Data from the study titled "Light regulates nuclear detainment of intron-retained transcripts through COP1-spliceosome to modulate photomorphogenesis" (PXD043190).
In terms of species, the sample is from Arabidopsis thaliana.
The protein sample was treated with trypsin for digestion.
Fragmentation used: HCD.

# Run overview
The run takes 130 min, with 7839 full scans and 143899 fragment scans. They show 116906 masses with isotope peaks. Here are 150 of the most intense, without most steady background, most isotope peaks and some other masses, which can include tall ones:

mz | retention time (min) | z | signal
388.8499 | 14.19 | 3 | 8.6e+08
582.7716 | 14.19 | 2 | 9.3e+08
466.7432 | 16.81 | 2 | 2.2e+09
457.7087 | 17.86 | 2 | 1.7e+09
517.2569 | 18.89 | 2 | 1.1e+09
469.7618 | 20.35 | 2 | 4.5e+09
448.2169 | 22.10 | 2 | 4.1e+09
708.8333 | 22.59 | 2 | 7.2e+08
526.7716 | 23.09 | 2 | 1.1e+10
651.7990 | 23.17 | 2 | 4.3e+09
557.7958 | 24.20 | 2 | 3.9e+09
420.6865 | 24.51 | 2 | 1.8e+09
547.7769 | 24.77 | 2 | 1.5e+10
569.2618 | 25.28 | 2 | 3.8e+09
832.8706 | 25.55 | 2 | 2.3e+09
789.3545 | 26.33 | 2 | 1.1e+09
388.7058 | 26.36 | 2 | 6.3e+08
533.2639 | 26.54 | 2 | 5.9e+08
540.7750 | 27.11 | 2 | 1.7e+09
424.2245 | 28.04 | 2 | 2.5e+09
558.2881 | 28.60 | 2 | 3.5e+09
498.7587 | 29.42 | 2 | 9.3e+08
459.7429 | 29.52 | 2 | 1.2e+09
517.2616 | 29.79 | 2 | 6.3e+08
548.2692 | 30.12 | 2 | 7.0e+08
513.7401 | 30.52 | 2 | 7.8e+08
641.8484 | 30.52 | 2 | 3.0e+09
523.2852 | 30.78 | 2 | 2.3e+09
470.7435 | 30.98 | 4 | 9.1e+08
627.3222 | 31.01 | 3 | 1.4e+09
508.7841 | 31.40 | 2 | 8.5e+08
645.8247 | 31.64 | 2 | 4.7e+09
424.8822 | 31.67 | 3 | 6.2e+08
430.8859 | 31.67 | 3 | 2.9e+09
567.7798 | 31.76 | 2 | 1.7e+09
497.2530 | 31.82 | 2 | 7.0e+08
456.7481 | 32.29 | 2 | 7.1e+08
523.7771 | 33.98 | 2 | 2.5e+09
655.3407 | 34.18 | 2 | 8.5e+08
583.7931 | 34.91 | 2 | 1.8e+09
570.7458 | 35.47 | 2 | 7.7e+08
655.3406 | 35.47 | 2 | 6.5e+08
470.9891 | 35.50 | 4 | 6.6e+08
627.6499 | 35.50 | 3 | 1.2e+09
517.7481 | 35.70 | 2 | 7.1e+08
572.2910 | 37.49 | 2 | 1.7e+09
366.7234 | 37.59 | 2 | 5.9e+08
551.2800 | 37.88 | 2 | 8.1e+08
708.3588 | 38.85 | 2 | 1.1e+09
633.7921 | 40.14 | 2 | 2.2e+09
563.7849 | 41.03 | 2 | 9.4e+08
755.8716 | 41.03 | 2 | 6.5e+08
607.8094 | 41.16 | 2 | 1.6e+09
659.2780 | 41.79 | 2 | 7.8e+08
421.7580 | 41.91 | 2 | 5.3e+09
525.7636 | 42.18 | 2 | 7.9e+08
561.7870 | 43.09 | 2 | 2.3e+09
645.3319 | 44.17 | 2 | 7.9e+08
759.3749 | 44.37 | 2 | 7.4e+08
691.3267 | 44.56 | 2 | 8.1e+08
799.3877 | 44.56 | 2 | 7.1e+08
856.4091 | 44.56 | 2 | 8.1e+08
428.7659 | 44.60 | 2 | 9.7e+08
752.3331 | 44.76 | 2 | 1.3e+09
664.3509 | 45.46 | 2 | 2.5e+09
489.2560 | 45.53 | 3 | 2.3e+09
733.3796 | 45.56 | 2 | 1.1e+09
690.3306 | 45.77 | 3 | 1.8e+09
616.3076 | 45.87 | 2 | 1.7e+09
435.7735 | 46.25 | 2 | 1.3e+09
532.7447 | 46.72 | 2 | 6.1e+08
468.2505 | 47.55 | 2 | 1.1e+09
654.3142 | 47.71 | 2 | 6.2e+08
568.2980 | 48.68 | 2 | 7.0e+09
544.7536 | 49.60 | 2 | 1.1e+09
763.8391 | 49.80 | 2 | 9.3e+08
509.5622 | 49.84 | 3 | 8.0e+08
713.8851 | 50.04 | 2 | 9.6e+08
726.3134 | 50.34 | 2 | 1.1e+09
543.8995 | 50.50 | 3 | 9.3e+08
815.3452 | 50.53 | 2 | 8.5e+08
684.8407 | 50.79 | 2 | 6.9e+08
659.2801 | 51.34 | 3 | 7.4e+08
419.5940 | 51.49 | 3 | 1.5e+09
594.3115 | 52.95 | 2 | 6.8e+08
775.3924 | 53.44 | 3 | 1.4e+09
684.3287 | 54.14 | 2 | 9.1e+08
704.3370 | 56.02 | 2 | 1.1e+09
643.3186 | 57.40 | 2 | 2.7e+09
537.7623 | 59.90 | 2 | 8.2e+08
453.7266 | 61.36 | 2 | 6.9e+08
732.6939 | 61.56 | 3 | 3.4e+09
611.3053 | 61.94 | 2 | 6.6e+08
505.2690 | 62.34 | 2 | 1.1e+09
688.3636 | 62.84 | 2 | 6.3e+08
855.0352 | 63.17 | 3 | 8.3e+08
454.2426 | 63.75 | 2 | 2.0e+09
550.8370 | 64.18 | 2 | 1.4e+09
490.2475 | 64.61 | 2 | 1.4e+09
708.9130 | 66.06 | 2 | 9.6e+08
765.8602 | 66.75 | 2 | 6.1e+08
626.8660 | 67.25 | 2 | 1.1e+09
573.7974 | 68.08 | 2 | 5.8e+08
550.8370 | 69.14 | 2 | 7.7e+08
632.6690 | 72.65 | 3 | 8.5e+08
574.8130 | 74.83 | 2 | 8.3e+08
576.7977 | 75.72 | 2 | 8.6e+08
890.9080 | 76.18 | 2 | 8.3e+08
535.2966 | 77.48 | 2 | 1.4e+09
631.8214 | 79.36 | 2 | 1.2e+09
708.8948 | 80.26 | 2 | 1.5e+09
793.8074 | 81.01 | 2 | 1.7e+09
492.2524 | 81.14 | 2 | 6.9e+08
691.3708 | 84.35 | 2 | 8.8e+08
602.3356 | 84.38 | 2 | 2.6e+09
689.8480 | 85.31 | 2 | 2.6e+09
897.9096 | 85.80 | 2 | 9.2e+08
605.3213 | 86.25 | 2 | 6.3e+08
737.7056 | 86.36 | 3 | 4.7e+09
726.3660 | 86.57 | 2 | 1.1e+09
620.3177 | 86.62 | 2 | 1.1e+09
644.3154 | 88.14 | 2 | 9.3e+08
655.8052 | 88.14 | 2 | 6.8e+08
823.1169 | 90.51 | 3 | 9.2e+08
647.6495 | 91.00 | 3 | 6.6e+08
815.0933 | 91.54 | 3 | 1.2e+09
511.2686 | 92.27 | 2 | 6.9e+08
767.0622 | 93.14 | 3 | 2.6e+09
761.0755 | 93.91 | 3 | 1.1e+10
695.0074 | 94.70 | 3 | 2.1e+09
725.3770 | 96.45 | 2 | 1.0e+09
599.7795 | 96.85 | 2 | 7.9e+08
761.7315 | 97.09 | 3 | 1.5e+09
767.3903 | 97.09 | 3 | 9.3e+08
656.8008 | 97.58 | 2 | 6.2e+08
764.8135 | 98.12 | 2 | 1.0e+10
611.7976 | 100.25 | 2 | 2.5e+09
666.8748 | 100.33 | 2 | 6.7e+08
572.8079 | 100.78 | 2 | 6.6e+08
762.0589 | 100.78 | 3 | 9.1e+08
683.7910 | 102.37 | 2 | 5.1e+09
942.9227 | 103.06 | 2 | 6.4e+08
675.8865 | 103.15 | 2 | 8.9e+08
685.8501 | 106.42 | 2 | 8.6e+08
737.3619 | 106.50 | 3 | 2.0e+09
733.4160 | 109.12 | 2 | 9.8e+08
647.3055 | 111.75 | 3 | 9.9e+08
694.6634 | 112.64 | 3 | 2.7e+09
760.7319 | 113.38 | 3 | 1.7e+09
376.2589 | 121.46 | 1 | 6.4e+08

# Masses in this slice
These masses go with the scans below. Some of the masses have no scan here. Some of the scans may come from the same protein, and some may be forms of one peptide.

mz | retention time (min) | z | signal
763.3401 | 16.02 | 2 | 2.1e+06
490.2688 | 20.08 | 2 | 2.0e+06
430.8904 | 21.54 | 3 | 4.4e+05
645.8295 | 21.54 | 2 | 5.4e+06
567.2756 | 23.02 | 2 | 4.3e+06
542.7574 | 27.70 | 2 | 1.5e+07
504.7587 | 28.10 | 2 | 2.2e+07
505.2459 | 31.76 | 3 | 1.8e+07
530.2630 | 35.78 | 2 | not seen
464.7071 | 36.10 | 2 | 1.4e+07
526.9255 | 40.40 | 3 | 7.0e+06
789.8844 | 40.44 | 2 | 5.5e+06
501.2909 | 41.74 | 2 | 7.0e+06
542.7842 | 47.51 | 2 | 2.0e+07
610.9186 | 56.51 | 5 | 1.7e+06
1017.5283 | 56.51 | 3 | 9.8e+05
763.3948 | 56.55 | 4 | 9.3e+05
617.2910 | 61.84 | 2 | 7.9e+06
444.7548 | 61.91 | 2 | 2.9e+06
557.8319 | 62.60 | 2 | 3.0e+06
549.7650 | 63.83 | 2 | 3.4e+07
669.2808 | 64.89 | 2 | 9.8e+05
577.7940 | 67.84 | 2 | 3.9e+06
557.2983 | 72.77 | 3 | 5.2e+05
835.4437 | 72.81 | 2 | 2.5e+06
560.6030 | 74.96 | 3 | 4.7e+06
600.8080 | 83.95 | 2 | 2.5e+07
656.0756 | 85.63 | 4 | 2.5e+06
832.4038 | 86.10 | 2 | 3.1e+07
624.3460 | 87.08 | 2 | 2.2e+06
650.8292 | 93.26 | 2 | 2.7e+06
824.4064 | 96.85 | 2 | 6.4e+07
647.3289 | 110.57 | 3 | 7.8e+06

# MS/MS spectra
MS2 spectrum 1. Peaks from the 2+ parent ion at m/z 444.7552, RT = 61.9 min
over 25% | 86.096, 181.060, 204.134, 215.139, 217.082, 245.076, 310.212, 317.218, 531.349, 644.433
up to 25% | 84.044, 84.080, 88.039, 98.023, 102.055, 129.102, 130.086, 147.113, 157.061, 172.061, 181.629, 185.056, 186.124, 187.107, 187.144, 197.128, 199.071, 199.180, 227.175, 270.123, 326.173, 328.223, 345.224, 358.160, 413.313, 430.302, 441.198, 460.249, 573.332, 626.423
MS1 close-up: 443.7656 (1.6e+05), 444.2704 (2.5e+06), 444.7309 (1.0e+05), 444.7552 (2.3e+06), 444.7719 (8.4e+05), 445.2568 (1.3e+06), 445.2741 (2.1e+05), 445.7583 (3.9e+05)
Fragment assignments: 147.113 y1 | 204.134 y2 | 317.218 y3 | 430.302 y4 | 531.349 y5 | 644.433 y6 | 245.076 b2 | 358.160 b3 | 129.102 y1-H2O | 130.086 y1-NH3 | 186.124 y2-H2O | 187.107 y2-NH3 | 626.423 y6-H2O | 441.198 b4-H2O | 88.039 a1 | 217.082 a2 | 187.144 internal-LT-CO | 197.128 internal-LT-H2O | 199.180 internal-LI-CO | 215.139 internal-LT | 227.175 internal-LI | 310.212 internal-LTL-H2O | 328.223 internal-LTL | 84.044 imm(E-H2O) | 84.080 imm(K-NH3) | 86.096 imm(L/I) | 102.055 imm(E)
Leading candidate: DELTLIGK
Reliability: 99%
From: Probable NADH dehydrogenase [ubiquinone] 1 alpha subcomplex subunit 5, mitochondrial (At5g52840, Q9FLX7)

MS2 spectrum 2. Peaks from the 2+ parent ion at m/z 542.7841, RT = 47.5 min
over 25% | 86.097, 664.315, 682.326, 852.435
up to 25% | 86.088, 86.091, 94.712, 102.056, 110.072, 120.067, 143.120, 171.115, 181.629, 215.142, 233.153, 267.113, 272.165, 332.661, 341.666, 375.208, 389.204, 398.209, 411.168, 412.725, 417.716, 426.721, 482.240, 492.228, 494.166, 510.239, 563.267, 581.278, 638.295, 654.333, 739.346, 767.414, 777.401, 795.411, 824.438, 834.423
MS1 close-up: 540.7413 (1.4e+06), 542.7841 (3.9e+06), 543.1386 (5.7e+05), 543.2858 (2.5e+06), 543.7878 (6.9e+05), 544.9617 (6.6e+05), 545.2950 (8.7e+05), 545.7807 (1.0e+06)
Fragment assignments: 120.067 y1 | 233.153 y2 | 267.113 b2 | 411.168 b4 | 510.239 b5 | 581.278 b6 | 682.326 b7 | 341.666 b7++ | 795.411 b8 | 398.209 b8++ | 852.435 b9 | 426.721 b9++ | 102.056 y1-H2O | 215.142 y2-H2O | 272.165 y3-H2O | 492.228 b5-H2O | 563.267 b6-H2O | 664.315 b7-H2O | 332.661 b7-H2O++ | 777.401 b8-H2O | 389.204 b8-H2O++ | 834.423 b9-H2O | 417.716 b9-H2O++ | 482.240 a5 | 654.333 a7 | 767.414 a8 | 824.438 a9 | 143.120 internal-VA-CO | 171.115 internal-VA | 86.097 imm(L/I) | 110.072 imm(H)
Leading candidate: HEGSVATIGIT
Reliability: 99%
From: Glycine cleavage system H protein 1, mitochondrial (GDH1, P25855) (or a close relative)

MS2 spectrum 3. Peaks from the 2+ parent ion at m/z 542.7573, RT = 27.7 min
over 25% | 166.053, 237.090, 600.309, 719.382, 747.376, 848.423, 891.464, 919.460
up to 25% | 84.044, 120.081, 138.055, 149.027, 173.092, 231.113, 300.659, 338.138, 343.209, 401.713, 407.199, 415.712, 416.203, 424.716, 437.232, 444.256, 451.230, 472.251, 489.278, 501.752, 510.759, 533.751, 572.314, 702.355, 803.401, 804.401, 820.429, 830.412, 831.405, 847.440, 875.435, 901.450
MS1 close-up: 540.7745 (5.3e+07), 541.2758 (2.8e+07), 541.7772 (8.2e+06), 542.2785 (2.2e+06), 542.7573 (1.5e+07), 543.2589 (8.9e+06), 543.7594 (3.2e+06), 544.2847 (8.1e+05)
Fragment assignments: 166.053 y1 | 237.090 y2 | 338.138 y3 | 343.209 b3 | 472.251 b4 | 600.309 b5 | 300.659 b5++ | 747.376 b6 | 848.423 b7 | 424.716 b7++ | 919.460 b8 | 173.092 y2-CH4SO | 830.412 b7-H2O | 831.405 b7-NH3 | 415.712 b7-H2O++ | 416.203 b7-NH3++ | 901.450 b8-H2O | 451.230 b8-H2O++ | 444.256 a4 | 572.314 a5 | 719.382 a6 | 820.429 a7 | 891.464 a8 | 510.759 precursor-CH4SO++ | 533.751 precursor-H2O++ | 84.044 imm(E-H2O) | 120.081 imm(F)
Leading candidate: RVSEQFTAM[Oxidation]
Reliability: 99%
From: Tubulin beta-5 chain (TUBB5, P29513) (or a close relative)

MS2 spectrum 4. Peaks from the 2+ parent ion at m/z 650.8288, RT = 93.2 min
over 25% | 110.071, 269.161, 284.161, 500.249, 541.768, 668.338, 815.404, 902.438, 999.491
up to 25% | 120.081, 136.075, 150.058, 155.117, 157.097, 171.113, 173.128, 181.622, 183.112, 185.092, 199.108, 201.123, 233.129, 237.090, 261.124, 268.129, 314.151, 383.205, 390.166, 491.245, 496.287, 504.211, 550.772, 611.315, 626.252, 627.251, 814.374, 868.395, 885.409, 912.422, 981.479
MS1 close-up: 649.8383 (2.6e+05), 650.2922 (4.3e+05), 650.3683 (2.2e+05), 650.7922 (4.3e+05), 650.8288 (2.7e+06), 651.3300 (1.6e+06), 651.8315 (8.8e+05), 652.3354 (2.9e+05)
Fragment assignments: 269.161 y2 | 383.205 y3 | 496.287 y4 | 611.315 y5 | 668.338 y6 | 815.404 y7 | 902.438 y8 | 999.491 y9 | 500.249 y9++ | 550.772 y10++ | 201.123 b2 | 885.409 y8-NH3 | 981.479 y9-H2O | 491.245 y9-H2O++ | 541.768 y10-H2O++ | 183.112 b2-H2O | 284.161 b3-H2O | 173.128 a2 | 157.097 internal-PS-CO | 171.113 internal-TP-CO | 185.092 internal-PS | 199.108 internal-TP | 504.211 internal-PSFGD | 110.071 imm(H) | 120.081 imm(F)
Leading candidate: LSTPSFGDLNHL
Reliability: 99%
From: Tubulin beta-5 chain (TUBB5, P29513) (or a close relative)

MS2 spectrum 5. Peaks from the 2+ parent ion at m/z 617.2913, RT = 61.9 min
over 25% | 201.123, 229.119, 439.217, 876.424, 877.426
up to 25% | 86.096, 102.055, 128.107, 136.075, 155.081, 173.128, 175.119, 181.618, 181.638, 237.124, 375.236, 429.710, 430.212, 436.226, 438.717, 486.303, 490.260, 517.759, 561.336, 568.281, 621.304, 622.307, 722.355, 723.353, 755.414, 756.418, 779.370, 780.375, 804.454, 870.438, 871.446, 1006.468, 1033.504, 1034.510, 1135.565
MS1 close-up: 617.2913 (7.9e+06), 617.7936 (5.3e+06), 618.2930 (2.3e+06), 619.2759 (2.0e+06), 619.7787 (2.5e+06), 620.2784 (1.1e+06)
Fragment assignments: 175.119 y1 | 375.236 y3 | 490.260 y4 | 621.304 y5 | 722.355 y6 | 779.370 y7 | 876.424 y8 | 438.717 y8++ | 229.119 b2 | 429.710 y8-H2O++ | 201.123 a2 | 86.096 imm(L/I) | 102.055 imm(E)
Leading candidate: DLEPGTMDSLR
Reliability: 50%
Other candidates: DLEPGTMDSIR (50%)
From: Tubulin beta-5 chain (TUBB5, P29513) (or a close relative)

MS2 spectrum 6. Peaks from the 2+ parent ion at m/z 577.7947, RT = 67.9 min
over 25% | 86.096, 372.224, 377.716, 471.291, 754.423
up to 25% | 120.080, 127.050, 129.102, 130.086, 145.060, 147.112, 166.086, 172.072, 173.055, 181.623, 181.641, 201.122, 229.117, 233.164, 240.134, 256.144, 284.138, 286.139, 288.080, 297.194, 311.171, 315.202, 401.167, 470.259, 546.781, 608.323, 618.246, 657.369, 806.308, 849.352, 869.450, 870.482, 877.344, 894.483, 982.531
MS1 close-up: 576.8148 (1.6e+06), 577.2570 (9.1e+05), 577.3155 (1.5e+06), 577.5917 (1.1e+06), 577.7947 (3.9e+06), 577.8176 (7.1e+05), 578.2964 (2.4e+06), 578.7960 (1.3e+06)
Fragment assignments: 147.112 y1 | 315.202 y3 | 372.224 y4 | 471.291 y5 | 657.369 y6 | 754.423 y7 | 377.716 y7++ | 869.450 y8 | 982.531 y9 | 173.055 b2 | 286.139 b3 | 401.167 b4 | 129.102 y1-H2O | 130.086 y1-NH3 | 201.122 y2-NH3 | 145.060 a2 | 229.117 internal-DL | 256.144 internal-PW-CO | 284.138 internal-PW | 86.096 imm(L/I)
Leading candidate: GDLDPWVGPAK
Reliability: 99%
From: Alpha/beta-Hydrolases superfamily protein (C7A10.830, O23227)

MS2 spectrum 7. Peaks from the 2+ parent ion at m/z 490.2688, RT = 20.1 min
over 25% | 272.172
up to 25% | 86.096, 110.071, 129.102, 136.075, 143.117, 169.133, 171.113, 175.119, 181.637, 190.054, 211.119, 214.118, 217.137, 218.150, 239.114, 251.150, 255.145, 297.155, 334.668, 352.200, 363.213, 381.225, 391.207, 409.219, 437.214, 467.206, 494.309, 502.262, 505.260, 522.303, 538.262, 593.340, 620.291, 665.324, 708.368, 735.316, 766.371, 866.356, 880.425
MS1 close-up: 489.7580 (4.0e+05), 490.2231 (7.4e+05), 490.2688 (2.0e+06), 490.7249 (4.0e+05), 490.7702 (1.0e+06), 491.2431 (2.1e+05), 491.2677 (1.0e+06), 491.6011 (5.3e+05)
Fragment assignments: 175.119 y1 | 272.172 y2 | 171.113 b2 | 409.219 b4 | 522.303 b5 | 593.340 b6 | 708.368 b7 | 255.145 y2-NH3 | 391.207 b4-H2O | 143.117 a2 | 381.225 a4 | 494.309 a5 | 211.119 internal-TH-CO | 239.114 internal-TH | 251.150 internal-HI | 352.200 internal-THI | 437.214 internal-HIAD | 86.096 imm(L/I) | 110.071 imm(H)
Leading candidate: AVTHIADPR
Reliability: 99%
From: Metacaspase-1 (AMC1, Q7XJE6)

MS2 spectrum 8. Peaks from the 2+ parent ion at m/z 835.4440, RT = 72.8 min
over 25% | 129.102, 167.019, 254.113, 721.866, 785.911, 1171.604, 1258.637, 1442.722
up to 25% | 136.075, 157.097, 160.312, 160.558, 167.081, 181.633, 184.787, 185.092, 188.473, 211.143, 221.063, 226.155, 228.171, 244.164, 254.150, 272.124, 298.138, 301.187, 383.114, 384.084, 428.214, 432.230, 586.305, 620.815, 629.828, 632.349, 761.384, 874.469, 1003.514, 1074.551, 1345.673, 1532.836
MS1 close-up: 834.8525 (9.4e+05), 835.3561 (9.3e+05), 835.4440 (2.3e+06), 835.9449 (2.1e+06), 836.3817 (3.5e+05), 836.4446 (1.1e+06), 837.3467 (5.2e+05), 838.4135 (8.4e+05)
Fragment assignments: 244.164 y2 | 301.187 y3 | 432.230 y4 | 632.349 y6 | 761.384 y7 | 874.469 y8 | 1003.514 y9 | 1074.551 y10 | 1171.604 y11 | 586.305 y11++ | 1258.637 y12 | 629.828 y12++ | 1345.673 y13 | 1442.722 y14 | 721.866 y14++ | 785.911 y15++ | 228.171 b2 | 129.102 y1-H2O | 226.155 y2-H2O | 620.815 y12-H2O++ | 211.143 b2-NH3 | 157.097 internal-PS-CO | 167.081 internal-PS-H2O | 185.092 internal-PS | 254.113 internal-PSS-H2O | 272.124 internal-PSS | 298.138 internal-PAE
Leading candidate: VKPSSPAELESLMGPK
Reliability: 95%
From: Glycine cleavage system H protein 1, mitochondrial (GDH1, P25855)

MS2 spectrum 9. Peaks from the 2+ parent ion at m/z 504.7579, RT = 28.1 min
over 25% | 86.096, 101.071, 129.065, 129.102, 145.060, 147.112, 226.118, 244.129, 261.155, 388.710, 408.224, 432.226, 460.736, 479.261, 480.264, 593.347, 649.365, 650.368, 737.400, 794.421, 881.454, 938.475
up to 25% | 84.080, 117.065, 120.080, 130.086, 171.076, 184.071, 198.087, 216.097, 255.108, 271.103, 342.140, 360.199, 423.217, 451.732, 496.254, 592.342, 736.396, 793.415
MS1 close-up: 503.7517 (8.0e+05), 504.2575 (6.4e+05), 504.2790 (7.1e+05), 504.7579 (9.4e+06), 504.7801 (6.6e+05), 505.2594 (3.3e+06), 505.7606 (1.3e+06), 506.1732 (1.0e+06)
Fragment assignments: 147.112 y1 | 261.155 y2 | 408.224 y3 | 479.261 y4 | 592.342 y5 | 649.365 y6 | 736.396 y7 | 793.415 y8 | 129.065 b2 | 216.097 b3 | 129.102 y1-H2O | 130.086 y1-NH3 | 244.129 y2-NH3 | 198.087 b3-H2O | 255.108 b4-H2O | 342.140 b5-H2O | 101.071 a2 | 117.065 internal-GS-CO | 145.060 internal-GS | 84.080 imm(K-NH3) | 86.096 imm(L/I) | 120.080 imm(F)
Leading candidate: AGSGSGIAFNK
Reliability: 99%
From: Aquaporin TIP1-2 (TIP1-2, Q41963)

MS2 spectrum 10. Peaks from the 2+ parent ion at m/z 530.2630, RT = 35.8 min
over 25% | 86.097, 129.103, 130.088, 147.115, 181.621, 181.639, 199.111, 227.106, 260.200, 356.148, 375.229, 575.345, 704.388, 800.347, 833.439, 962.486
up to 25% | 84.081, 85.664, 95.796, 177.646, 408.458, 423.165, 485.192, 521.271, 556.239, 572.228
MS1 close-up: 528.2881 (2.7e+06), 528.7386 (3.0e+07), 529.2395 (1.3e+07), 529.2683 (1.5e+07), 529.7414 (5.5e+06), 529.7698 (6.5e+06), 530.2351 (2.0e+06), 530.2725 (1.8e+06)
Fragment assignments: 147.115 y1 | 260.200 y2 | 375.229 y3 | 575.345 y5 | 704.388 y6 | 833.439 y7 | 962.486 y8 | 227.106 b2 | 356.148 b3 | 485.192 b4 | 572.228 b5 | 800.347 b7 | 129.103 y1-H2O | 130.088 y1-NH3 | 199.111 a2 | 521.271 precursor-H2O++ | 84.081 imm(K-NH3) | 86.097 imm(L/I)
Leading candidate: PEEESIDIK
Reliability: 99%
From: Membrane-anchored ubiquitin-fold protein 3 (MUB3, Q9SW27)

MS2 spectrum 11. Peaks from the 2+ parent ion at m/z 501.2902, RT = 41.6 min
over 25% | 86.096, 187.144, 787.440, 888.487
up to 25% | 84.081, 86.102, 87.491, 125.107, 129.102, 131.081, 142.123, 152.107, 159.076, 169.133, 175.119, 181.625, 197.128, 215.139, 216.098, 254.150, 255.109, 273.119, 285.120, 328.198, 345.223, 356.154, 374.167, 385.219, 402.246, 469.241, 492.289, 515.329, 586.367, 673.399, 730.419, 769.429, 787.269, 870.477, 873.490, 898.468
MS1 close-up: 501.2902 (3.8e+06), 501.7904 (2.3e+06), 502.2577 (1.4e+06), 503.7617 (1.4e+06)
Fragment assignments: 175.119 y1 | 345.223 y3 | 402.246 y4 | 515.329 y5 | 586.367 y6 | 673.399 y7 | 730.419 y8 | 787.440 y9 | 888.487 y10 | 215.139 b2 | 328.198 y3-NH3 | 385.219 y4-NH3 | 769.429 y9-H2O | 870.477 y10-H2O | 197.128 b2-H2O | 254.150 b3-H2O | 469.241 b6-H2O | 187.144 a2 | 492.289 precursor-H2O++ | 131.081 internal-TG-CO | 159.076 internal-TG | 216.098 internal-TGG | 273.119 internal-GGSA | 86.096 imm(L/I)
Leading candidate: LTGGSAIGGLR
Reliability: 99%
From: Metacaspase-1 (AMC1, Q7XJE6)

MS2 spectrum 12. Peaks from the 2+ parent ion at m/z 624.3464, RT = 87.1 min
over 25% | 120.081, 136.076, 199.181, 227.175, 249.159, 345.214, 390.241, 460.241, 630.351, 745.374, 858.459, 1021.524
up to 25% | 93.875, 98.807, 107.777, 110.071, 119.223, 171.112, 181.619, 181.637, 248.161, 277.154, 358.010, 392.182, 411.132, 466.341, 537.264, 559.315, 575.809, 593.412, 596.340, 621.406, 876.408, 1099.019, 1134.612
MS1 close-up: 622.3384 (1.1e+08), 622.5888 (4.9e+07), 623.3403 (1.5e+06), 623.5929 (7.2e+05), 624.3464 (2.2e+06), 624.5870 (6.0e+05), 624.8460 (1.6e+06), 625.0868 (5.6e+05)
Fragment assignments: 248.161 y2 | 345.214 y3 | 460.241 y4 | 559.315 y5 | 630.351 y6 | 745.374 y7 | 858.459 y8 | 1021.524 y9 | 1134.612 y10 | 227.175 b2 | 390.241 b3 | 199.181 a2 | 171.112 internal-AV | 249.159 internal-LY-CO | 277.154 internal-LY | 392.182 internal-YLD | 136.076 imm(Y)
Leading candidate: LLYLDAVDPTK
Reliability: 99%
From: ATP-dependent Clp protease proteolytic subunit 5, chloroplastic (CLPP5, Q9S834)

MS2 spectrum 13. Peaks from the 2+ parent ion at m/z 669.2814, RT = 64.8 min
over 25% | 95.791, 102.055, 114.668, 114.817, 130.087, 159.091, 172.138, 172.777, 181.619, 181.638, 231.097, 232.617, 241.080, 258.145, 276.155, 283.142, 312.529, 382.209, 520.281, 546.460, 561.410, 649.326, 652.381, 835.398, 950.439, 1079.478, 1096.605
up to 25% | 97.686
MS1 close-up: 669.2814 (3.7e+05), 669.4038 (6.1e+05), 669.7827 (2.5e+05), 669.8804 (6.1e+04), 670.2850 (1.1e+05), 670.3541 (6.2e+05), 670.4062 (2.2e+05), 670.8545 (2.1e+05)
Fragment assignments: 276.155 y2 | 520.281 y4 | 649.326 y5 | 835.398 y6 | 950.439 y7 | 1079.478 y8 | 130.087 y1-NH3 | 258.145 y2-H2O | 241.080 b2-H2O | 102.055 a1 | 231.097 a2 | 159.091 imm(W)
Leading candidate: EEEDWEMIEK
Reliability: 99%
From: Probable NADH dehydrogenase [ubiquinone] 1 alpha subcomplex subunit 5, mitochondrial (At5g52840, Q9FLX7)

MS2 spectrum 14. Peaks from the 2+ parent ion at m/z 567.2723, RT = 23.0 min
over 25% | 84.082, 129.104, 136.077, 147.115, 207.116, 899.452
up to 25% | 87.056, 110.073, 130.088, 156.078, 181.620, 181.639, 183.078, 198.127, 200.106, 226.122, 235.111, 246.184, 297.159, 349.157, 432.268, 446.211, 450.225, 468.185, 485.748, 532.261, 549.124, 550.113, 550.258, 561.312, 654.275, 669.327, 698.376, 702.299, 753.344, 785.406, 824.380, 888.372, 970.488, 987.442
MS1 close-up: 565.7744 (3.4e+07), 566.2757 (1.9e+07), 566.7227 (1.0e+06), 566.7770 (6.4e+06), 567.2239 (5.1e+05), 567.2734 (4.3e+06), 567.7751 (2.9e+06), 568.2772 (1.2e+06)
Fragment assignments: 147.115 y1 | 246.184 y2 | 432.268 y3 | 561.312 y4 | 698.376 y5 | 785.406 y6 | 899.452 y7 | 450.225 y7++ | 970.488 y8 | 485.748 y8++ | 235.111 b2 | 349.157 b3 | 702.299 b6 | 888.372 b7 | 987.442 b8 | 129.104 y1-H2O | 130.088 y1-NH3 | 207.116 a2 | 84.082 imm(K-NH3) | 87.056 imm(N) | 110.073 imm(H) | 136.077 imm(Y)
Leading candidate: YANSHEWVK
Reliability: 99%
From: Glycine cleavage system H protein 1, mitochondrial (GDH1, P25855) (or a close relative)

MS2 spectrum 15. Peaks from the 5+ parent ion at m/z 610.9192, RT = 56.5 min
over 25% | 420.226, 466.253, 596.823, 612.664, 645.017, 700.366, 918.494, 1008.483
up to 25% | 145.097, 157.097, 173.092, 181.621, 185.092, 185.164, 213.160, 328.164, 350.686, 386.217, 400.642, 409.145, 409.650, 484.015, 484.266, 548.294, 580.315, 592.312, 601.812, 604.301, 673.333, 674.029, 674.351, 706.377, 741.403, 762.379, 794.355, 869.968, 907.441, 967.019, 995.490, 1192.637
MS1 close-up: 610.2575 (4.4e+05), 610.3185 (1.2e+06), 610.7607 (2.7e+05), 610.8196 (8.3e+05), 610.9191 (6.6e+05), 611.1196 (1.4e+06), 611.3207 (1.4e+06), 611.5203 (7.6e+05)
Fragment assignments: 466.253 y4 | 700.366 y6 | 350.686 y6++ | 548.294 y10++ | 1192.637 y11 | 596.823 y11++ | 869.968 y16++ | 580.315 y16+++ | 918.494 y17++ | 612.664 y17+++ | 967.019 y18++ | 645.017 y18+++ | 674.029 y19+++ | 706.377 y20+++ | 173.092 b2 | 592.312 b6 | 145.097 a2 | 157.097 internal-PS-CO | 185.092 internal-PS | 420.226 internal-PPPQ
Leading candidate: TAPPPQPSSAPSPPPQIHAPPGQLPHPHGR
Reliability: 90%
From: Metacaspase-1 (AMC1, Q7XJE6)

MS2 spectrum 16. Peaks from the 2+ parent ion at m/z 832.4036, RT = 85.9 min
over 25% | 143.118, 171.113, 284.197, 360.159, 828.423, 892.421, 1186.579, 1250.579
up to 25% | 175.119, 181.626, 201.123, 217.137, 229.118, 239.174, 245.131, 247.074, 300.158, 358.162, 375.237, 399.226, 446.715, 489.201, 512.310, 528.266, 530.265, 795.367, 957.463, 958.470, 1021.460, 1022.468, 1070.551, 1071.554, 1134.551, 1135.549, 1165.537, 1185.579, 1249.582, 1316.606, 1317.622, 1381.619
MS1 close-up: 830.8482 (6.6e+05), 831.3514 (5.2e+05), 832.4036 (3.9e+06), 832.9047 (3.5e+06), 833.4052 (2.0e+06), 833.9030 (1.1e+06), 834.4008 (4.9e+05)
Fragment assignments: 175.119 y1 | 375.237 y3 | 795.367 y7 | 892.421 y8 | 446.715 y8++ | 1021.460 y9 | 1134.551 y10 | 1249.582 y11 | 171.113 b2 | 284.197 b3 | 530.265 b5 | 828.423 y8-CH4SO | 957.463 y9-CH4SO | 1070.551 y10-CH4SO | 1185.579 y11-CH4SO | 143.118 a2 | 201.123 internal-SL | 217.137 internal-LM-CO | 229.118 internal-DL | 245.131 internal-LM | 247.074 internal-MD | 358.162 internal-DLE | 360.159 internal-LMD | 489.201 internal-MDLE | 1022.468 y9 isotope
Leading candidate: AVLMDLEPGTM[Oxidation]DSLR
Reliability: 50%
Other candidates: AVLMDLEPGTM[Oxidation]DSIR (50%)
From: Tubulin beta-5 chain (TUBB5, P29513) (or a close relative)

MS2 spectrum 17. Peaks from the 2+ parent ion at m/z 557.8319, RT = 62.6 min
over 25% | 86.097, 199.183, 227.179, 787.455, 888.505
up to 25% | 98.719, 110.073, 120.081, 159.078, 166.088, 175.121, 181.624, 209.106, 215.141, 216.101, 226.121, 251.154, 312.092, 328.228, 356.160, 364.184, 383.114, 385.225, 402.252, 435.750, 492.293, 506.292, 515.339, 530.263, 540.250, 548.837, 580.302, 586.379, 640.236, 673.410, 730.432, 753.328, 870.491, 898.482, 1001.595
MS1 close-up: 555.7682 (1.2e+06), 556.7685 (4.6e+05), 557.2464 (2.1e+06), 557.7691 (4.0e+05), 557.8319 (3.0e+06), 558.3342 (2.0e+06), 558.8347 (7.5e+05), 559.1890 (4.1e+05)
Against scan 11, the neutral mass is about 113.08 Da heavier. Recurring here: scan 11's y1, y4, y5, y6, y7, y8, y9 and y10. Moved by the same mass: scan 11's b2 to 328.228 (b3 here).
Fragment assignments: 175.121 y1 | 402.252 y4 | 515.339 y5 | 586.379 y6 | 673.410 y7 | 730.432 y8 | 787.455 y9 | 888.505 y10 | 1001.595 y11 | 227.179 b2 | 328.228 b3 | 385.225 y4-NH3 | 870.491 y10-H2O | 435.750 y10-H2O++ | 492.293 y11-H2O++ | 199.183 a2 | 548.837 precursor-H2O++ | 159.078 internal-TG | 215.141 internal-LT | 216.101 internal-TGG | 86.097 imm(L/I)
Leading candidate: LLTGGSAIGGLR
Reliability: 99%
From: Metacaspase-1 (AMC1, Q7XJE6)

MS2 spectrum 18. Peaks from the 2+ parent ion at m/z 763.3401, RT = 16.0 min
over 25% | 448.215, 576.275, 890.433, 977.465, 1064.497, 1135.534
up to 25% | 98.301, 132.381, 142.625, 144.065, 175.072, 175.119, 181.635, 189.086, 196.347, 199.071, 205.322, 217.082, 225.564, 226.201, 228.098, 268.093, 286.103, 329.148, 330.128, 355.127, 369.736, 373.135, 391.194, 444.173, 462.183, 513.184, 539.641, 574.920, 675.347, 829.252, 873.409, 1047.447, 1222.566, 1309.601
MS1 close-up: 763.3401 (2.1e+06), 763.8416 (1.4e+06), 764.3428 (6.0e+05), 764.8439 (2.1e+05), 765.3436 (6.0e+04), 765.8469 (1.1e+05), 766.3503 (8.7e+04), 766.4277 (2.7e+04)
Fragment assignments: 175.119 y1 | 391.194 y3 | 448.215 y4 | 576.275 y5 | 675.347 y6 | 890.433 y8 | 977.465 y9 | 1064.497 y10 | 1135.534 y11 | 1222.566 y12 | 1309.601 y13 | 217.082 b2 | 462.183 b5 | 873.409 y8-NH3 | 199.071 b2-H2O | 286.103 b3-H2O | 373.135 b4-H2O | 444.173 b5-H2O | 189.086 a2 | 175.072 internal-SS
Leading candidate: DTSSASSQSVQGSER
Reliability: 99%
From: Alpha/beta-Hydrolases superfamily protein (C7A10.830, O23227)

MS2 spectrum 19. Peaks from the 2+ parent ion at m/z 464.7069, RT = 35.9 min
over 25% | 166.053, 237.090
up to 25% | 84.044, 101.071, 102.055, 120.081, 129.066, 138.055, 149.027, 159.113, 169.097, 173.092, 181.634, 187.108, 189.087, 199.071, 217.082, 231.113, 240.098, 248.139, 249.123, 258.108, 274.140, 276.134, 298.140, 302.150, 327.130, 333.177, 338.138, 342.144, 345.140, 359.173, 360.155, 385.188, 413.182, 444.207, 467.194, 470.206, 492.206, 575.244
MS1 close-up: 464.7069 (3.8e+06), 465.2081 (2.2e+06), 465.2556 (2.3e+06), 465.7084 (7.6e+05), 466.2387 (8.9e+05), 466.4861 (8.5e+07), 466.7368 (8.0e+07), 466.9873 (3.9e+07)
Compared with scan 3, the neutral mass is about 156.10 Da lighter. Shared peaks include scan 3's y1, y2 and y3. Shifted by that mass: that scan's b3 to 187.108 (b2 here), b5 to 444.207 (b4 here).
Fragment assignments: 166.053 y1 | 237.090 y2 | 338.138 y3 | 187.108 b2 | 444.207 b4 | 173.092 y2-CH4SO | 274.140 y3-CH4SO | 467.194 y4-H2O | 169.097 b2-H2O | 298.140 b3-H2O | 159.113 a2 | 189.087 internal-SE-CO | 199.071 internal-SE-H2O | 217.082 internal-SE | 231.113 internal-FT-H2O | 240.098 internal-EQ-H2O | 248.139 internal-QF-CO | 249.123 internal-FT | 258.108 internal-EQ | 276.134 internal-QF | 327.130 internal-SEQ-H2O | 345.140 internal-SEQ | 492.206 internal-SEQF | 84.044 imm(E-H2O) | 101.071 imm(Q) | 102.055 imm(E) | 120.081 imm(F)
Leading candidate: VSEQFTAM[Oxidation]
Reliability: 99%
From: Tubulin beta-5 chain (TUBB5, P29513) (or a close relative)

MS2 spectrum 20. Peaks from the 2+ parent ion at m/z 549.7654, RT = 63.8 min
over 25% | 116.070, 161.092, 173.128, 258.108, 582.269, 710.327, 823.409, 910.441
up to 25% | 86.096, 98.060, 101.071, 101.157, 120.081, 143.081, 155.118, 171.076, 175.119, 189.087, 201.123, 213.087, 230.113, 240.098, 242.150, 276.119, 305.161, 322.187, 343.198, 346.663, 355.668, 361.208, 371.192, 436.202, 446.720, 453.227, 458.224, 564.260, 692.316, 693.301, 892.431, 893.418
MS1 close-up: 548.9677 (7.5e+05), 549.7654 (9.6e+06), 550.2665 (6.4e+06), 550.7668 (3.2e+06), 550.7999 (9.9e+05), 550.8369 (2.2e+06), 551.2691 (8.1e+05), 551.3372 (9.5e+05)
Fragment assignments: 175.119 y1 | 322.187 y2 | 453.227 y3 | 582.269 y4 | 710.327 y5 | 355.668 y5++ | 823.409 y6 | 910.441 y7 | 189.087 b2 | 276.119 b3 | 305.161 y2-NH3 | 436.202 y3-NH3 | 564.260 y4-H2O | 692.316 y5-H2O | 693.301 y5-NH3 | 346.663 y5-H2O++ | 892.431 y7-H2O | 893.418 y7-NH3 | 446.720 y7-H2O++ | 171.076 b2-H2O | 258.108 b3-H2O | 371.192 b4-H2O | 161.092 a2 | 173.128 internal-SI-CO | 201.123 internal-SI | 242.150 internal-IQ | 458.224 internal-SIQE | 86.096 imm(L/I) | 101.071 imm(Q) | 120.081 imm(F)
Leading candidate: STSIQEMFR
Reliability: 99%
From: Tubulin beta-5 chain (TUBB5, P29513) (or a close relative)

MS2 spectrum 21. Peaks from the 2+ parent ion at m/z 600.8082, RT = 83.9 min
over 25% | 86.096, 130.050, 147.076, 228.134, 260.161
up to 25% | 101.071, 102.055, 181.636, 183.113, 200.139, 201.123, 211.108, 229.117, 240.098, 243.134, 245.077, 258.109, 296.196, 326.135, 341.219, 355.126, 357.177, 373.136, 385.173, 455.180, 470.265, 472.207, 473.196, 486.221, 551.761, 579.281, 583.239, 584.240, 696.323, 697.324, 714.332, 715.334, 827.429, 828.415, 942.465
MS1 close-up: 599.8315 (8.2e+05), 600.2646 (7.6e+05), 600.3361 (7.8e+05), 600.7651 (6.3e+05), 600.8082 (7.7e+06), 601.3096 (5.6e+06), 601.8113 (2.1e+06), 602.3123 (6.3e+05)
Fragment assignments: 147.076 y1 | 260.161 y2 | 229.117 b2 | 473.196 b4 | 714.332 b6 | 827.429 b7 | 130.050 y1-NH3 | 243.134 y2-NH3 | 357.177 y3-NH3 | 470.265 y4-NH3 | 211.108 b2-H2O | 326.135 b3-H2O | 455.180 b4-H2O | 583.239 b5-H2O | 696.323 b6-H2O | 102.055 a1 | 201.123 a2 | 200.139 internal-LN-CO | 228.134 internal-LN | 240.098 internal-EQ-H2O | 245.077 internal-DE | 258.109 internal-EQ | 341.219 internal-ILN | 355.126 internal-DEQ-H2O | 373.136 internal-DEQ | 472.207 internal-VDEQ | 486.221 internal-DEQI | 86.096 imm(L/I) | 101.071 imm(Q)
Leading candidate: EVDEQILNIQ
Reliability: 99%
From: Tubulin beta-5 chain (TUBB5, P29513)

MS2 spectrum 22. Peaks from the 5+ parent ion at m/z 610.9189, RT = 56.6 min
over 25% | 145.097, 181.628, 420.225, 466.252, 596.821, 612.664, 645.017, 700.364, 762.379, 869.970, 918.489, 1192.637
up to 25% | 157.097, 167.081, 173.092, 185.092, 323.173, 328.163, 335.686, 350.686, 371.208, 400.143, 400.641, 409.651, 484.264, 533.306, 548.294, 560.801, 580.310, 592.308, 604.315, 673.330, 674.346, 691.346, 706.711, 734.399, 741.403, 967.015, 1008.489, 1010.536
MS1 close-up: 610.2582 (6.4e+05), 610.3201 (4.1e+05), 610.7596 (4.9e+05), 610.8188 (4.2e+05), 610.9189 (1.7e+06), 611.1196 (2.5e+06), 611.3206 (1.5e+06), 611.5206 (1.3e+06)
Same precursor as scan 15 and at about the same time. The peaks in common include scan 15's y11, y11++, y16++, y16+++, y17++, y17+++, y18++ and y18+++.
Fragment assignments: 466.252 y4 | 700.364 y6 | 350.686 y6++ | 548.294 y10++ | 1192.637 y11 | 596.821 y11++ | 869.970 y16++ | 580.310 y16+++ | 918.489 y17++ | 612.664 y17+++ | 967.015 y18++ | 645.017 y18+++ | 1010.536 y19++ | 173.092 b2 | 592.308 b6 | 145.097 a2 | 157.097 internal-PS-CO | 167.081 internal-PS-H2O | 185.092 internal-PS | 323.173 internal-PPQ | 420.225 internal-PPPQ | 533.306 internal-PPPQI
Leading candidate: TAPPPQPSSAPSPPPQIHAPPGQLPHPHGR
Reliability: 90%
From: Metacaspase-1 (AMC1, Q7XJE6)

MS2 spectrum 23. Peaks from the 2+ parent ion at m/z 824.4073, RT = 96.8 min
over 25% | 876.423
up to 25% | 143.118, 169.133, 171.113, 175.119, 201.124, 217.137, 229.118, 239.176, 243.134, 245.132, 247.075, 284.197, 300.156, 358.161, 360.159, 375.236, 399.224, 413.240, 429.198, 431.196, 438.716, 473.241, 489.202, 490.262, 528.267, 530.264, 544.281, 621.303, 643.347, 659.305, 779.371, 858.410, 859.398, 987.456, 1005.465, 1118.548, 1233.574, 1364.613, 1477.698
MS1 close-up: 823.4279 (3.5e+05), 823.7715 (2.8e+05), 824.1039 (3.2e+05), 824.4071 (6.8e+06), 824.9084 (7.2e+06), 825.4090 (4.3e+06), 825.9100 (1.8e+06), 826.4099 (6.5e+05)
Fragment assignments: 175.119 y1 | 375.236 y3 | 490.262 y4 | 621.303 y5 | 779.371 y7 | 876.423 y8 | 438.716 y8++ | 1005.465 y9 | 1118.548 y10 | 1233.574 y11 | 1364.613 y12 | 1477.698 y13 | 171.113 b2 | 284.197 b3 | 530.264 b5 | 643.347 b6 | 858.410 y8-H2O | 859.398 y8-NH3 | 987.456 y9-H2O | 143.118 a2 | 201.124 internal-SL | 217.137 internal-LM-CO | 229.118 internal-DL | 243.134 internal-LE | 245.132 internal-LM | 247.075 internal-MD | 358.161 internal-DLE | 360.159 internal-LMD | 473.241 internal-LMDL | 489.202 internal-MDLE
Leading candidate: AVLMDLEPGTMDSLR
Reliability: 50%
Other candidates: AVLMDLEPGTMDSIR (50%)
From: Tubulin beta-5 chain (TUBB5, P29513) (or a close relative)

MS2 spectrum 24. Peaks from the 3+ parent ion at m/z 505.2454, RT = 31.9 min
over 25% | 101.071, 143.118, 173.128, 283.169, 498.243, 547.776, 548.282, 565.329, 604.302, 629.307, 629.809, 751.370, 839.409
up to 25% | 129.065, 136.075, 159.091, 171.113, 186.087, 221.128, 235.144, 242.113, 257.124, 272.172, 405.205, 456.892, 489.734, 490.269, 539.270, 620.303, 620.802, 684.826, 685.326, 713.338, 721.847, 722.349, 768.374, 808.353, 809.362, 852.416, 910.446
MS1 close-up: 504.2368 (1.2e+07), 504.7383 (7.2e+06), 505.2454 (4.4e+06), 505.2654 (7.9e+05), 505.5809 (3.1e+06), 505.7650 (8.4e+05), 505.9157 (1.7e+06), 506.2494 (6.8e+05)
Fragment assignments: 272.172 y2 | 565.329 y4 | 283.169 y4++ | 405.205 y6++ | 498.243 y7++ | 547.776 y8++ | 629.307 y9++ | 721.847 y11++ | 129.065 b2 | 257.124 b3 | 489.734 y7-NH3++ | 620.303 y9-H2O++ | 684.826 y10-NH3++ | 713.338 y11-NH3++ | 101.071 a2 | 186.087 internal-GQ | 136.075 imm(Y) | 159.091 imm(W) | 548.282 y8++ isotope | 620.802 y9-H2O++ isotope | 629.809 y9++ isotope | 685.326 y10-NH3++ isotope
Leading candidate: AGQYVWEDHRPR
Reliability: 99%
From: Metacaspase-1 (AMC1, Q7XJE6)

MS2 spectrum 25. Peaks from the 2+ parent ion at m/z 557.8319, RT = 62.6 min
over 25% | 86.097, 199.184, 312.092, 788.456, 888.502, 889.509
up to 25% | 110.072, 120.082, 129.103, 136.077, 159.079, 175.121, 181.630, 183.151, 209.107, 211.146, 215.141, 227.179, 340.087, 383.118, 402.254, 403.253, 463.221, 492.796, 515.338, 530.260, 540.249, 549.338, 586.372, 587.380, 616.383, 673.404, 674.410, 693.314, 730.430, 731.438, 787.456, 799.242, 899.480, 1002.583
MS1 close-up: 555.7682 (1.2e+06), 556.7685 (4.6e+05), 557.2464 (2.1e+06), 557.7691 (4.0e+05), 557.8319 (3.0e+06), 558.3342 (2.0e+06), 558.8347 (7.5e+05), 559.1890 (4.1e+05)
The same precursor as scan 17 and at about the same time. Shared peaks include that scan's y1, y4, y5, y6, y7, y8, y9 and y10.
Fragment assignments: 175.121 y1 | 402.254 y4 | 515.338 y5 | 586.372 y6 | 673.404 y7 | 730.430 y8 | 787.456 y9 | 888.502 y10 | 227.179 b2 | 199.184 a2 | 86.097 imm(L/I)
Leading candidate: LLTGGSAIGGLR
Reliability: 99%
From: Metacaspase-1 (AMC1, Q7XJE6)

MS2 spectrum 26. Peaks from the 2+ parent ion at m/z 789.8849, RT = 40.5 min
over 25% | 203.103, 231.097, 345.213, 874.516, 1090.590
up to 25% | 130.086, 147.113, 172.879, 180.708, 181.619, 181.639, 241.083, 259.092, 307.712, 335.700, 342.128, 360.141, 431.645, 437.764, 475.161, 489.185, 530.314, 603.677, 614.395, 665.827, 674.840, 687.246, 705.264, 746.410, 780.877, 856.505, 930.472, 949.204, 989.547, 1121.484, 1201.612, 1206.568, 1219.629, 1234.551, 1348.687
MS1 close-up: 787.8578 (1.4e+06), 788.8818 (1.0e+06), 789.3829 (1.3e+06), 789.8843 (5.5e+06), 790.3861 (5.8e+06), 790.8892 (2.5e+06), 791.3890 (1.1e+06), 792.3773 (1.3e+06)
Fragment assignments: 147.113 y1 | 345.213 y3 | 614.395 y5 | 874.516 y7 | 437.764 y7++ | 989.547 y8 | 1090.590 y9 | 1219.629 y10 | 1348.687 y11 | 674.840 y11++ | 231.097 b2 | 360.141 b3 | 489.185 b4 | 705.264 b6 | 1121.484 b9 | 1234.551 b10 | 130.086 y1-NH3 | 856.505 y7-H2O | 1201.612 y10-H2O | 665.827 y11-H2O++ | 342.128 b3-H2O | 687.246 b6-H2O | 203.103 a2 | 1206.568 a10 | 780.877 precursor-H2O++ | 241.083 internal-EE-H2O | 259.092 internal-EE
Leading candidate: TEEETDPYRIPTK
Reliability: 99%
From: Metacaspase-1 (AMC1, Q7XJE6)

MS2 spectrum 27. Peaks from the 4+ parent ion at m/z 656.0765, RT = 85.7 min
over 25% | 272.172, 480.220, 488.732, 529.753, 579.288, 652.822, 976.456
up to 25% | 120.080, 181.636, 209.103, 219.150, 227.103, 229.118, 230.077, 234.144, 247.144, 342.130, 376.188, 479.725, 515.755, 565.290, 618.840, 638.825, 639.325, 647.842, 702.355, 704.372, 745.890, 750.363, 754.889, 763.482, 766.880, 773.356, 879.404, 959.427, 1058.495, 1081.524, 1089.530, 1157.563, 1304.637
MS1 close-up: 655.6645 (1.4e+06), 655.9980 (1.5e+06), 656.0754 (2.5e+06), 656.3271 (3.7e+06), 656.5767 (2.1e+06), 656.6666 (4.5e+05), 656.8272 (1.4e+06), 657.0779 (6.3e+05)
Fragment assignments: 234.144 y2 | 750.363 y7 | 879.404 y8 | 976.456 y9 | 488.732 y9++ | 1089.530 y10 | 209.103 b2 | 959.427 b9 | 480.220 b9++ | 1058.495 b10 | 529.753 b10++ | 1157.563 b11 | 579.288 b11++ | 1304.637 b12 | 652.822 b12++ | 702.355 b13++ | 766.880 b14++ | 479.725 y9-H2O++ | 219.150 internal-VF-CO | 227.103 internal-PE | 229.118 internal-EV | 230.077 internal-DN | 247.144 internal-VF | 342.130 internal-PED | 376.188 internal-FVE | 120.080 imm(F)
Leading candidate: AHAQDHLGEVVFVELPEDNTSVSK
Reliability: 99%
From: Glycine cleavage system H protein 1, mitochondrial (GDH1, P25855)

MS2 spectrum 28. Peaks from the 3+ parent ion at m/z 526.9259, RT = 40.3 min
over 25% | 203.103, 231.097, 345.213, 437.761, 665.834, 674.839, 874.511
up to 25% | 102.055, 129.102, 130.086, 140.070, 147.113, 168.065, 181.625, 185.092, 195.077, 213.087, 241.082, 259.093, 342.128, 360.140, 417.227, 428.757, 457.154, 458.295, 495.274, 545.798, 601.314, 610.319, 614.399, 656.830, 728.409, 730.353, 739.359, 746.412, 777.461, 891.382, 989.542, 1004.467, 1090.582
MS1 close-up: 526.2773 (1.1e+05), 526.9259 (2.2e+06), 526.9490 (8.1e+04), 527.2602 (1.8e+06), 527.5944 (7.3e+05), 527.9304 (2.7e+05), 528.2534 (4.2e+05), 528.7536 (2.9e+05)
The same neutral mass as scan 26, at another charge and at about the same time. Shared peaks include scan 26's y1, y3, y5, y7, y7++, y8, y9 and y11++.
Fragment assignments: 147.113 y1 | 345.213 y3 | 458.295 y4 | 614.399 y5 | 777.461 y6 | 874.511 y7 | 437.761 y7++ | 989.542 y8 | 495.274 y8++ | 1090.582 y9 | 545.798 y9++ | 610.319 y10++ | 674.839 y11++ | 739.359 y12++ | 231.097 b2 | 360.140 b3 | 129.102 y1-H2O | 130.086 y1-NH3 | 428.757 y7-H2O++ | 601.314 y10-H2O++ | 665.834 y11-H2O++ | 730.353 y12-H2O++ | 213.087 b2-H2O | 342.128 b3-H2O | 203.103 a2 | 241.082 internal-EE-H2O | 259.093 internal-EE | 417.227 internal-PYR | 728.409 internal-PYRIPT | 102.055 imm(E)
Leading candidate: TEEETDPYRIPTK
Reliability: 99%
From: Metacaspase-1 (AMC1, Q7XJE6)

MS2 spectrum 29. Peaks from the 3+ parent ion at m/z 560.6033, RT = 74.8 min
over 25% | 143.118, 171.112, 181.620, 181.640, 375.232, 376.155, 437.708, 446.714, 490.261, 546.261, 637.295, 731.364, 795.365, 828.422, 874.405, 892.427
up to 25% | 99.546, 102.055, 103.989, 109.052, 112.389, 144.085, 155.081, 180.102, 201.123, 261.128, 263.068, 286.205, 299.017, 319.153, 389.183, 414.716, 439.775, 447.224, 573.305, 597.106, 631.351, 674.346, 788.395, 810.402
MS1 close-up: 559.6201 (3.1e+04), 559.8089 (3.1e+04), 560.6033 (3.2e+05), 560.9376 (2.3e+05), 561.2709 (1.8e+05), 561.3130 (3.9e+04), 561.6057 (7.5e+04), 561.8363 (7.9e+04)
Fragment assignments: 375.232 y3 | 490.261 y4 | 637.295 y5 | 319.153 y5++ | 795.365 y7 | 892.427 y8 | 446.714 y8++ | 171.112 b2 | 546.261 b5 | 788.395 b7 | 674.346 y6-CH4SO | 731.364 y7-CH4SO | 389.183 y7-H2O++ | 828.422 y8-CH4SO | 874.405 y8-H2O | 414.716 y8-CH4SO++ | 437.708 y8-H2O++ | 143.118 a2 | 155.081 internal-PG | 201.123 internal-SL | 261.128 internal-LM[Oxidation] | 263.068 internal-M[Oxidation]D | 376.155 internal-LM[Oxidation]D | 102.055 imm(E)
Leading candidate: AVLM[Oxidation]DLEPGTM[Oxidation]DSLR
Reliability: 50%
Other candidates: AVLM[Oxidation]DLEPGTM[Oxidation]DSIR (50%)
From: Tubulin beta-5 chain (TUBB5, P29513) (or a close relative)

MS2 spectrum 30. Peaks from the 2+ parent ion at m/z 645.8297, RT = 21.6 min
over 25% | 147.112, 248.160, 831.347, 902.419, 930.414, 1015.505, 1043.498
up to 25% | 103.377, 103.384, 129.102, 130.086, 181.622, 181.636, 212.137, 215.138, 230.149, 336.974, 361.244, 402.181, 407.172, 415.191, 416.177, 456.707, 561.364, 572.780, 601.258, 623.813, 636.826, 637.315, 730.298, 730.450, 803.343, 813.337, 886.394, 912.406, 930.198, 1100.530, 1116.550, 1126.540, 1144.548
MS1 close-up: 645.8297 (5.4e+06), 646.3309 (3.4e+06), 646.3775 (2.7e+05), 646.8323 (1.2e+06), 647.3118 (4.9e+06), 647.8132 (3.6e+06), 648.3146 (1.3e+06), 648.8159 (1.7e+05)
Fragment assignments: 147.112 y1 | 248.160 y2 | 361.244 y3 | 561.364 y5 | 415.191 b3 | 601.258 b5 | 730.298 b6 | 831.347 b7 | 416.177 b7++ | 930.414 b8 | 1043.498 b9 | 1144.548 b10 | 572.780 b10++ | 129.102 y1-H2O | 130.086 y1-NH3 | 230.149 y2-H2O | 813.337 b7-H2O | 407.172 b7-H2O++ | 912.406 b8-H2O | 456.707 b8-H2O++ | 1126.540 b10-H2O | 902.419 a8 | 1015.505 a9 | 1116.550 a10 | 636.826 precursor-H2O++ | 637.315 precursor-NH3++ | 215.138 internal-IT
Leading candidate: REEADETVITK
Reliability: 99%
From: Alpha/beta-Hydrolases superfamily protein (C7A10.830, O23227)

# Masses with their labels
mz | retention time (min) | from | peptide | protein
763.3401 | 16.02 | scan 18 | DTSSASSQSVQGSER | C7A10.830
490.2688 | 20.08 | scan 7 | AVTHIADPR | AMC1
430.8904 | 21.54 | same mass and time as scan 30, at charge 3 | REEADETVITK | C7A10.830
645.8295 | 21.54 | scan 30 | REEADETVITK | C7A10.830
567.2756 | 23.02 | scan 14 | YANSHEWVK | GDH1 (or a close relative)
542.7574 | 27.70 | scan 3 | RVSEQFTAM[Oxidation] | TUBB5 (or a close relative)
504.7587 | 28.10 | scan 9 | AGSGSGIAFNK | TIP1-2
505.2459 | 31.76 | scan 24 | AGQYVWEDHRPR | AMC1
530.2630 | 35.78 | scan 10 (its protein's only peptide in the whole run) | PEEESIDIK | MUB3 (rests on one peptide)
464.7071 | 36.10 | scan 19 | VSEQFTAM[Oxidation] | TUBB5 (or a close relative)
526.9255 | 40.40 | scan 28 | TEEETDPYRIPTK | AMC1
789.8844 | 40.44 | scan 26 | TEEETDPYRIPTK | AMC1
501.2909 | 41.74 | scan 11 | LTGGSAIGGLR | AMC1
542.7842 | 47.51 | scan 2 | HEGSVATIGIT | GDH1 (or a close relative)
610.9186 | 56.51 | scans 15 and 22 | TAPPPQPSSAPSPPPQIHAPPGQLPHPHGR | AMC1
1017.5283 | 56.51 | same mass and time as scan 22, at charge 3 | TAPPPQPSSAPSPPPQIHAPPGQLPHPHGR | AMC1
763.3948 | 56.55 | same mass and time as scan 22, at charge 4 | TAPPPQPSSAPSPPPQIHAPPGQLPHPHGR | AMC1
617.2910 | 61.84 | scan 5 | DLEPGTMDSLR (I or L uncertain) | TUBB5 (or a close relative)
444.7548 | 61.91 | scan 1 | DELTLIGK | At5g52840
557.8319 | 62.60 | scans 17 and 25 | LLTGGSAIGGLR | AMC1
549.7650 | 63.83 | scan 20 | STSIQEMFR | TUBB5 (or a close relative)
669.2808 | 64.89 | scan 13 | EEEDWEMIEK | At5g52840
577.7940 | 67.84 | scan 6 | GDLDPWVGPAK | C7A10.830
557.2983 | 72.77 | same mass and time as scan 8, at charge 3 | VKPSSPAELESLMGPK | GDH1
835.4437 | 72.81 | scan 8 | VKPSSPAELESLMGPK | GDH1
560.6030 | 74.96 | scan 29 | AVLM[Oxidation]DLEPGTM[Oxidation]DSLR (I or L uncertain) | TUBB5 (or a close relative)
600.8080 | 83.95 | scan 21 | EVDEQILNIQ | TUBB5
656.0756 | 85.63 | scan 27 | AHAQDHLGEVVFVELPEDNTSVSK | GDH1
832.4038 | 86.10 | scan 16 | AVLMDLEPGTM[Oxidation]DSLR (I or L uncertain) | TUBB5 (or a close relative)
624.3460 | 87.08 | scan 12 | LLYLDAVDPTK | CLPP5
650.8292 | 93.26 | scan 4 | LSTPSFGDLNHL | TUBB5 (or a close relative)
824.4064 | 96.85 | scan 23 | AVLMDLEPGTMDSLR (I or L uncertain) | TUBB5 (or a close relative)
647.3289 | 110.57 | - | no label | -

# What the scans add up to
- Scans 1 and 13: 2 peptides of Probable NADH dehydrogenase [ubiquinone] 1 alpha subcomplex subunit 5, mitochondrial (At5g52840, Q9FLX7). These scans cover residues 70-79 and 95-102 of its 169 residues.
- Scans 2, 8, 14 and 27: 4 peptides of Glycine cleavage system H protein 1, mitochondrial (GDH1, P25855). These scans cover residues 43-86 and 137-152 of its 165 residues. 2 of the peptides could also come from a close relative.
- Scans 3, 4, 5, 16, 19, 20, 21, 23 and 29: 7 peptides of Tubulin beta-5 chain (TUBB5, P29513). These scans cover residues 64-78, 218-229, 326-335 and 372-389 of its 449 residues. 6 of the peptides could also come from a close relative.
- Scans 6, 18 and 30: 3 peptides of Alpha/beta-Hydrolases superfamily protein (C7A10.830, O23227). These scans cover residues 59-73, 209-219 and 314-324 of its 378 residues.
- Scans 7, 11, 15, 17, 22, 24, 25, 26 and 28: 6 peptides of Metacaspase-1 (AMC1, Q7XJE6). These scans cover residues 41-79, 125-137, 237-248 and 336-347 of its 367 residues.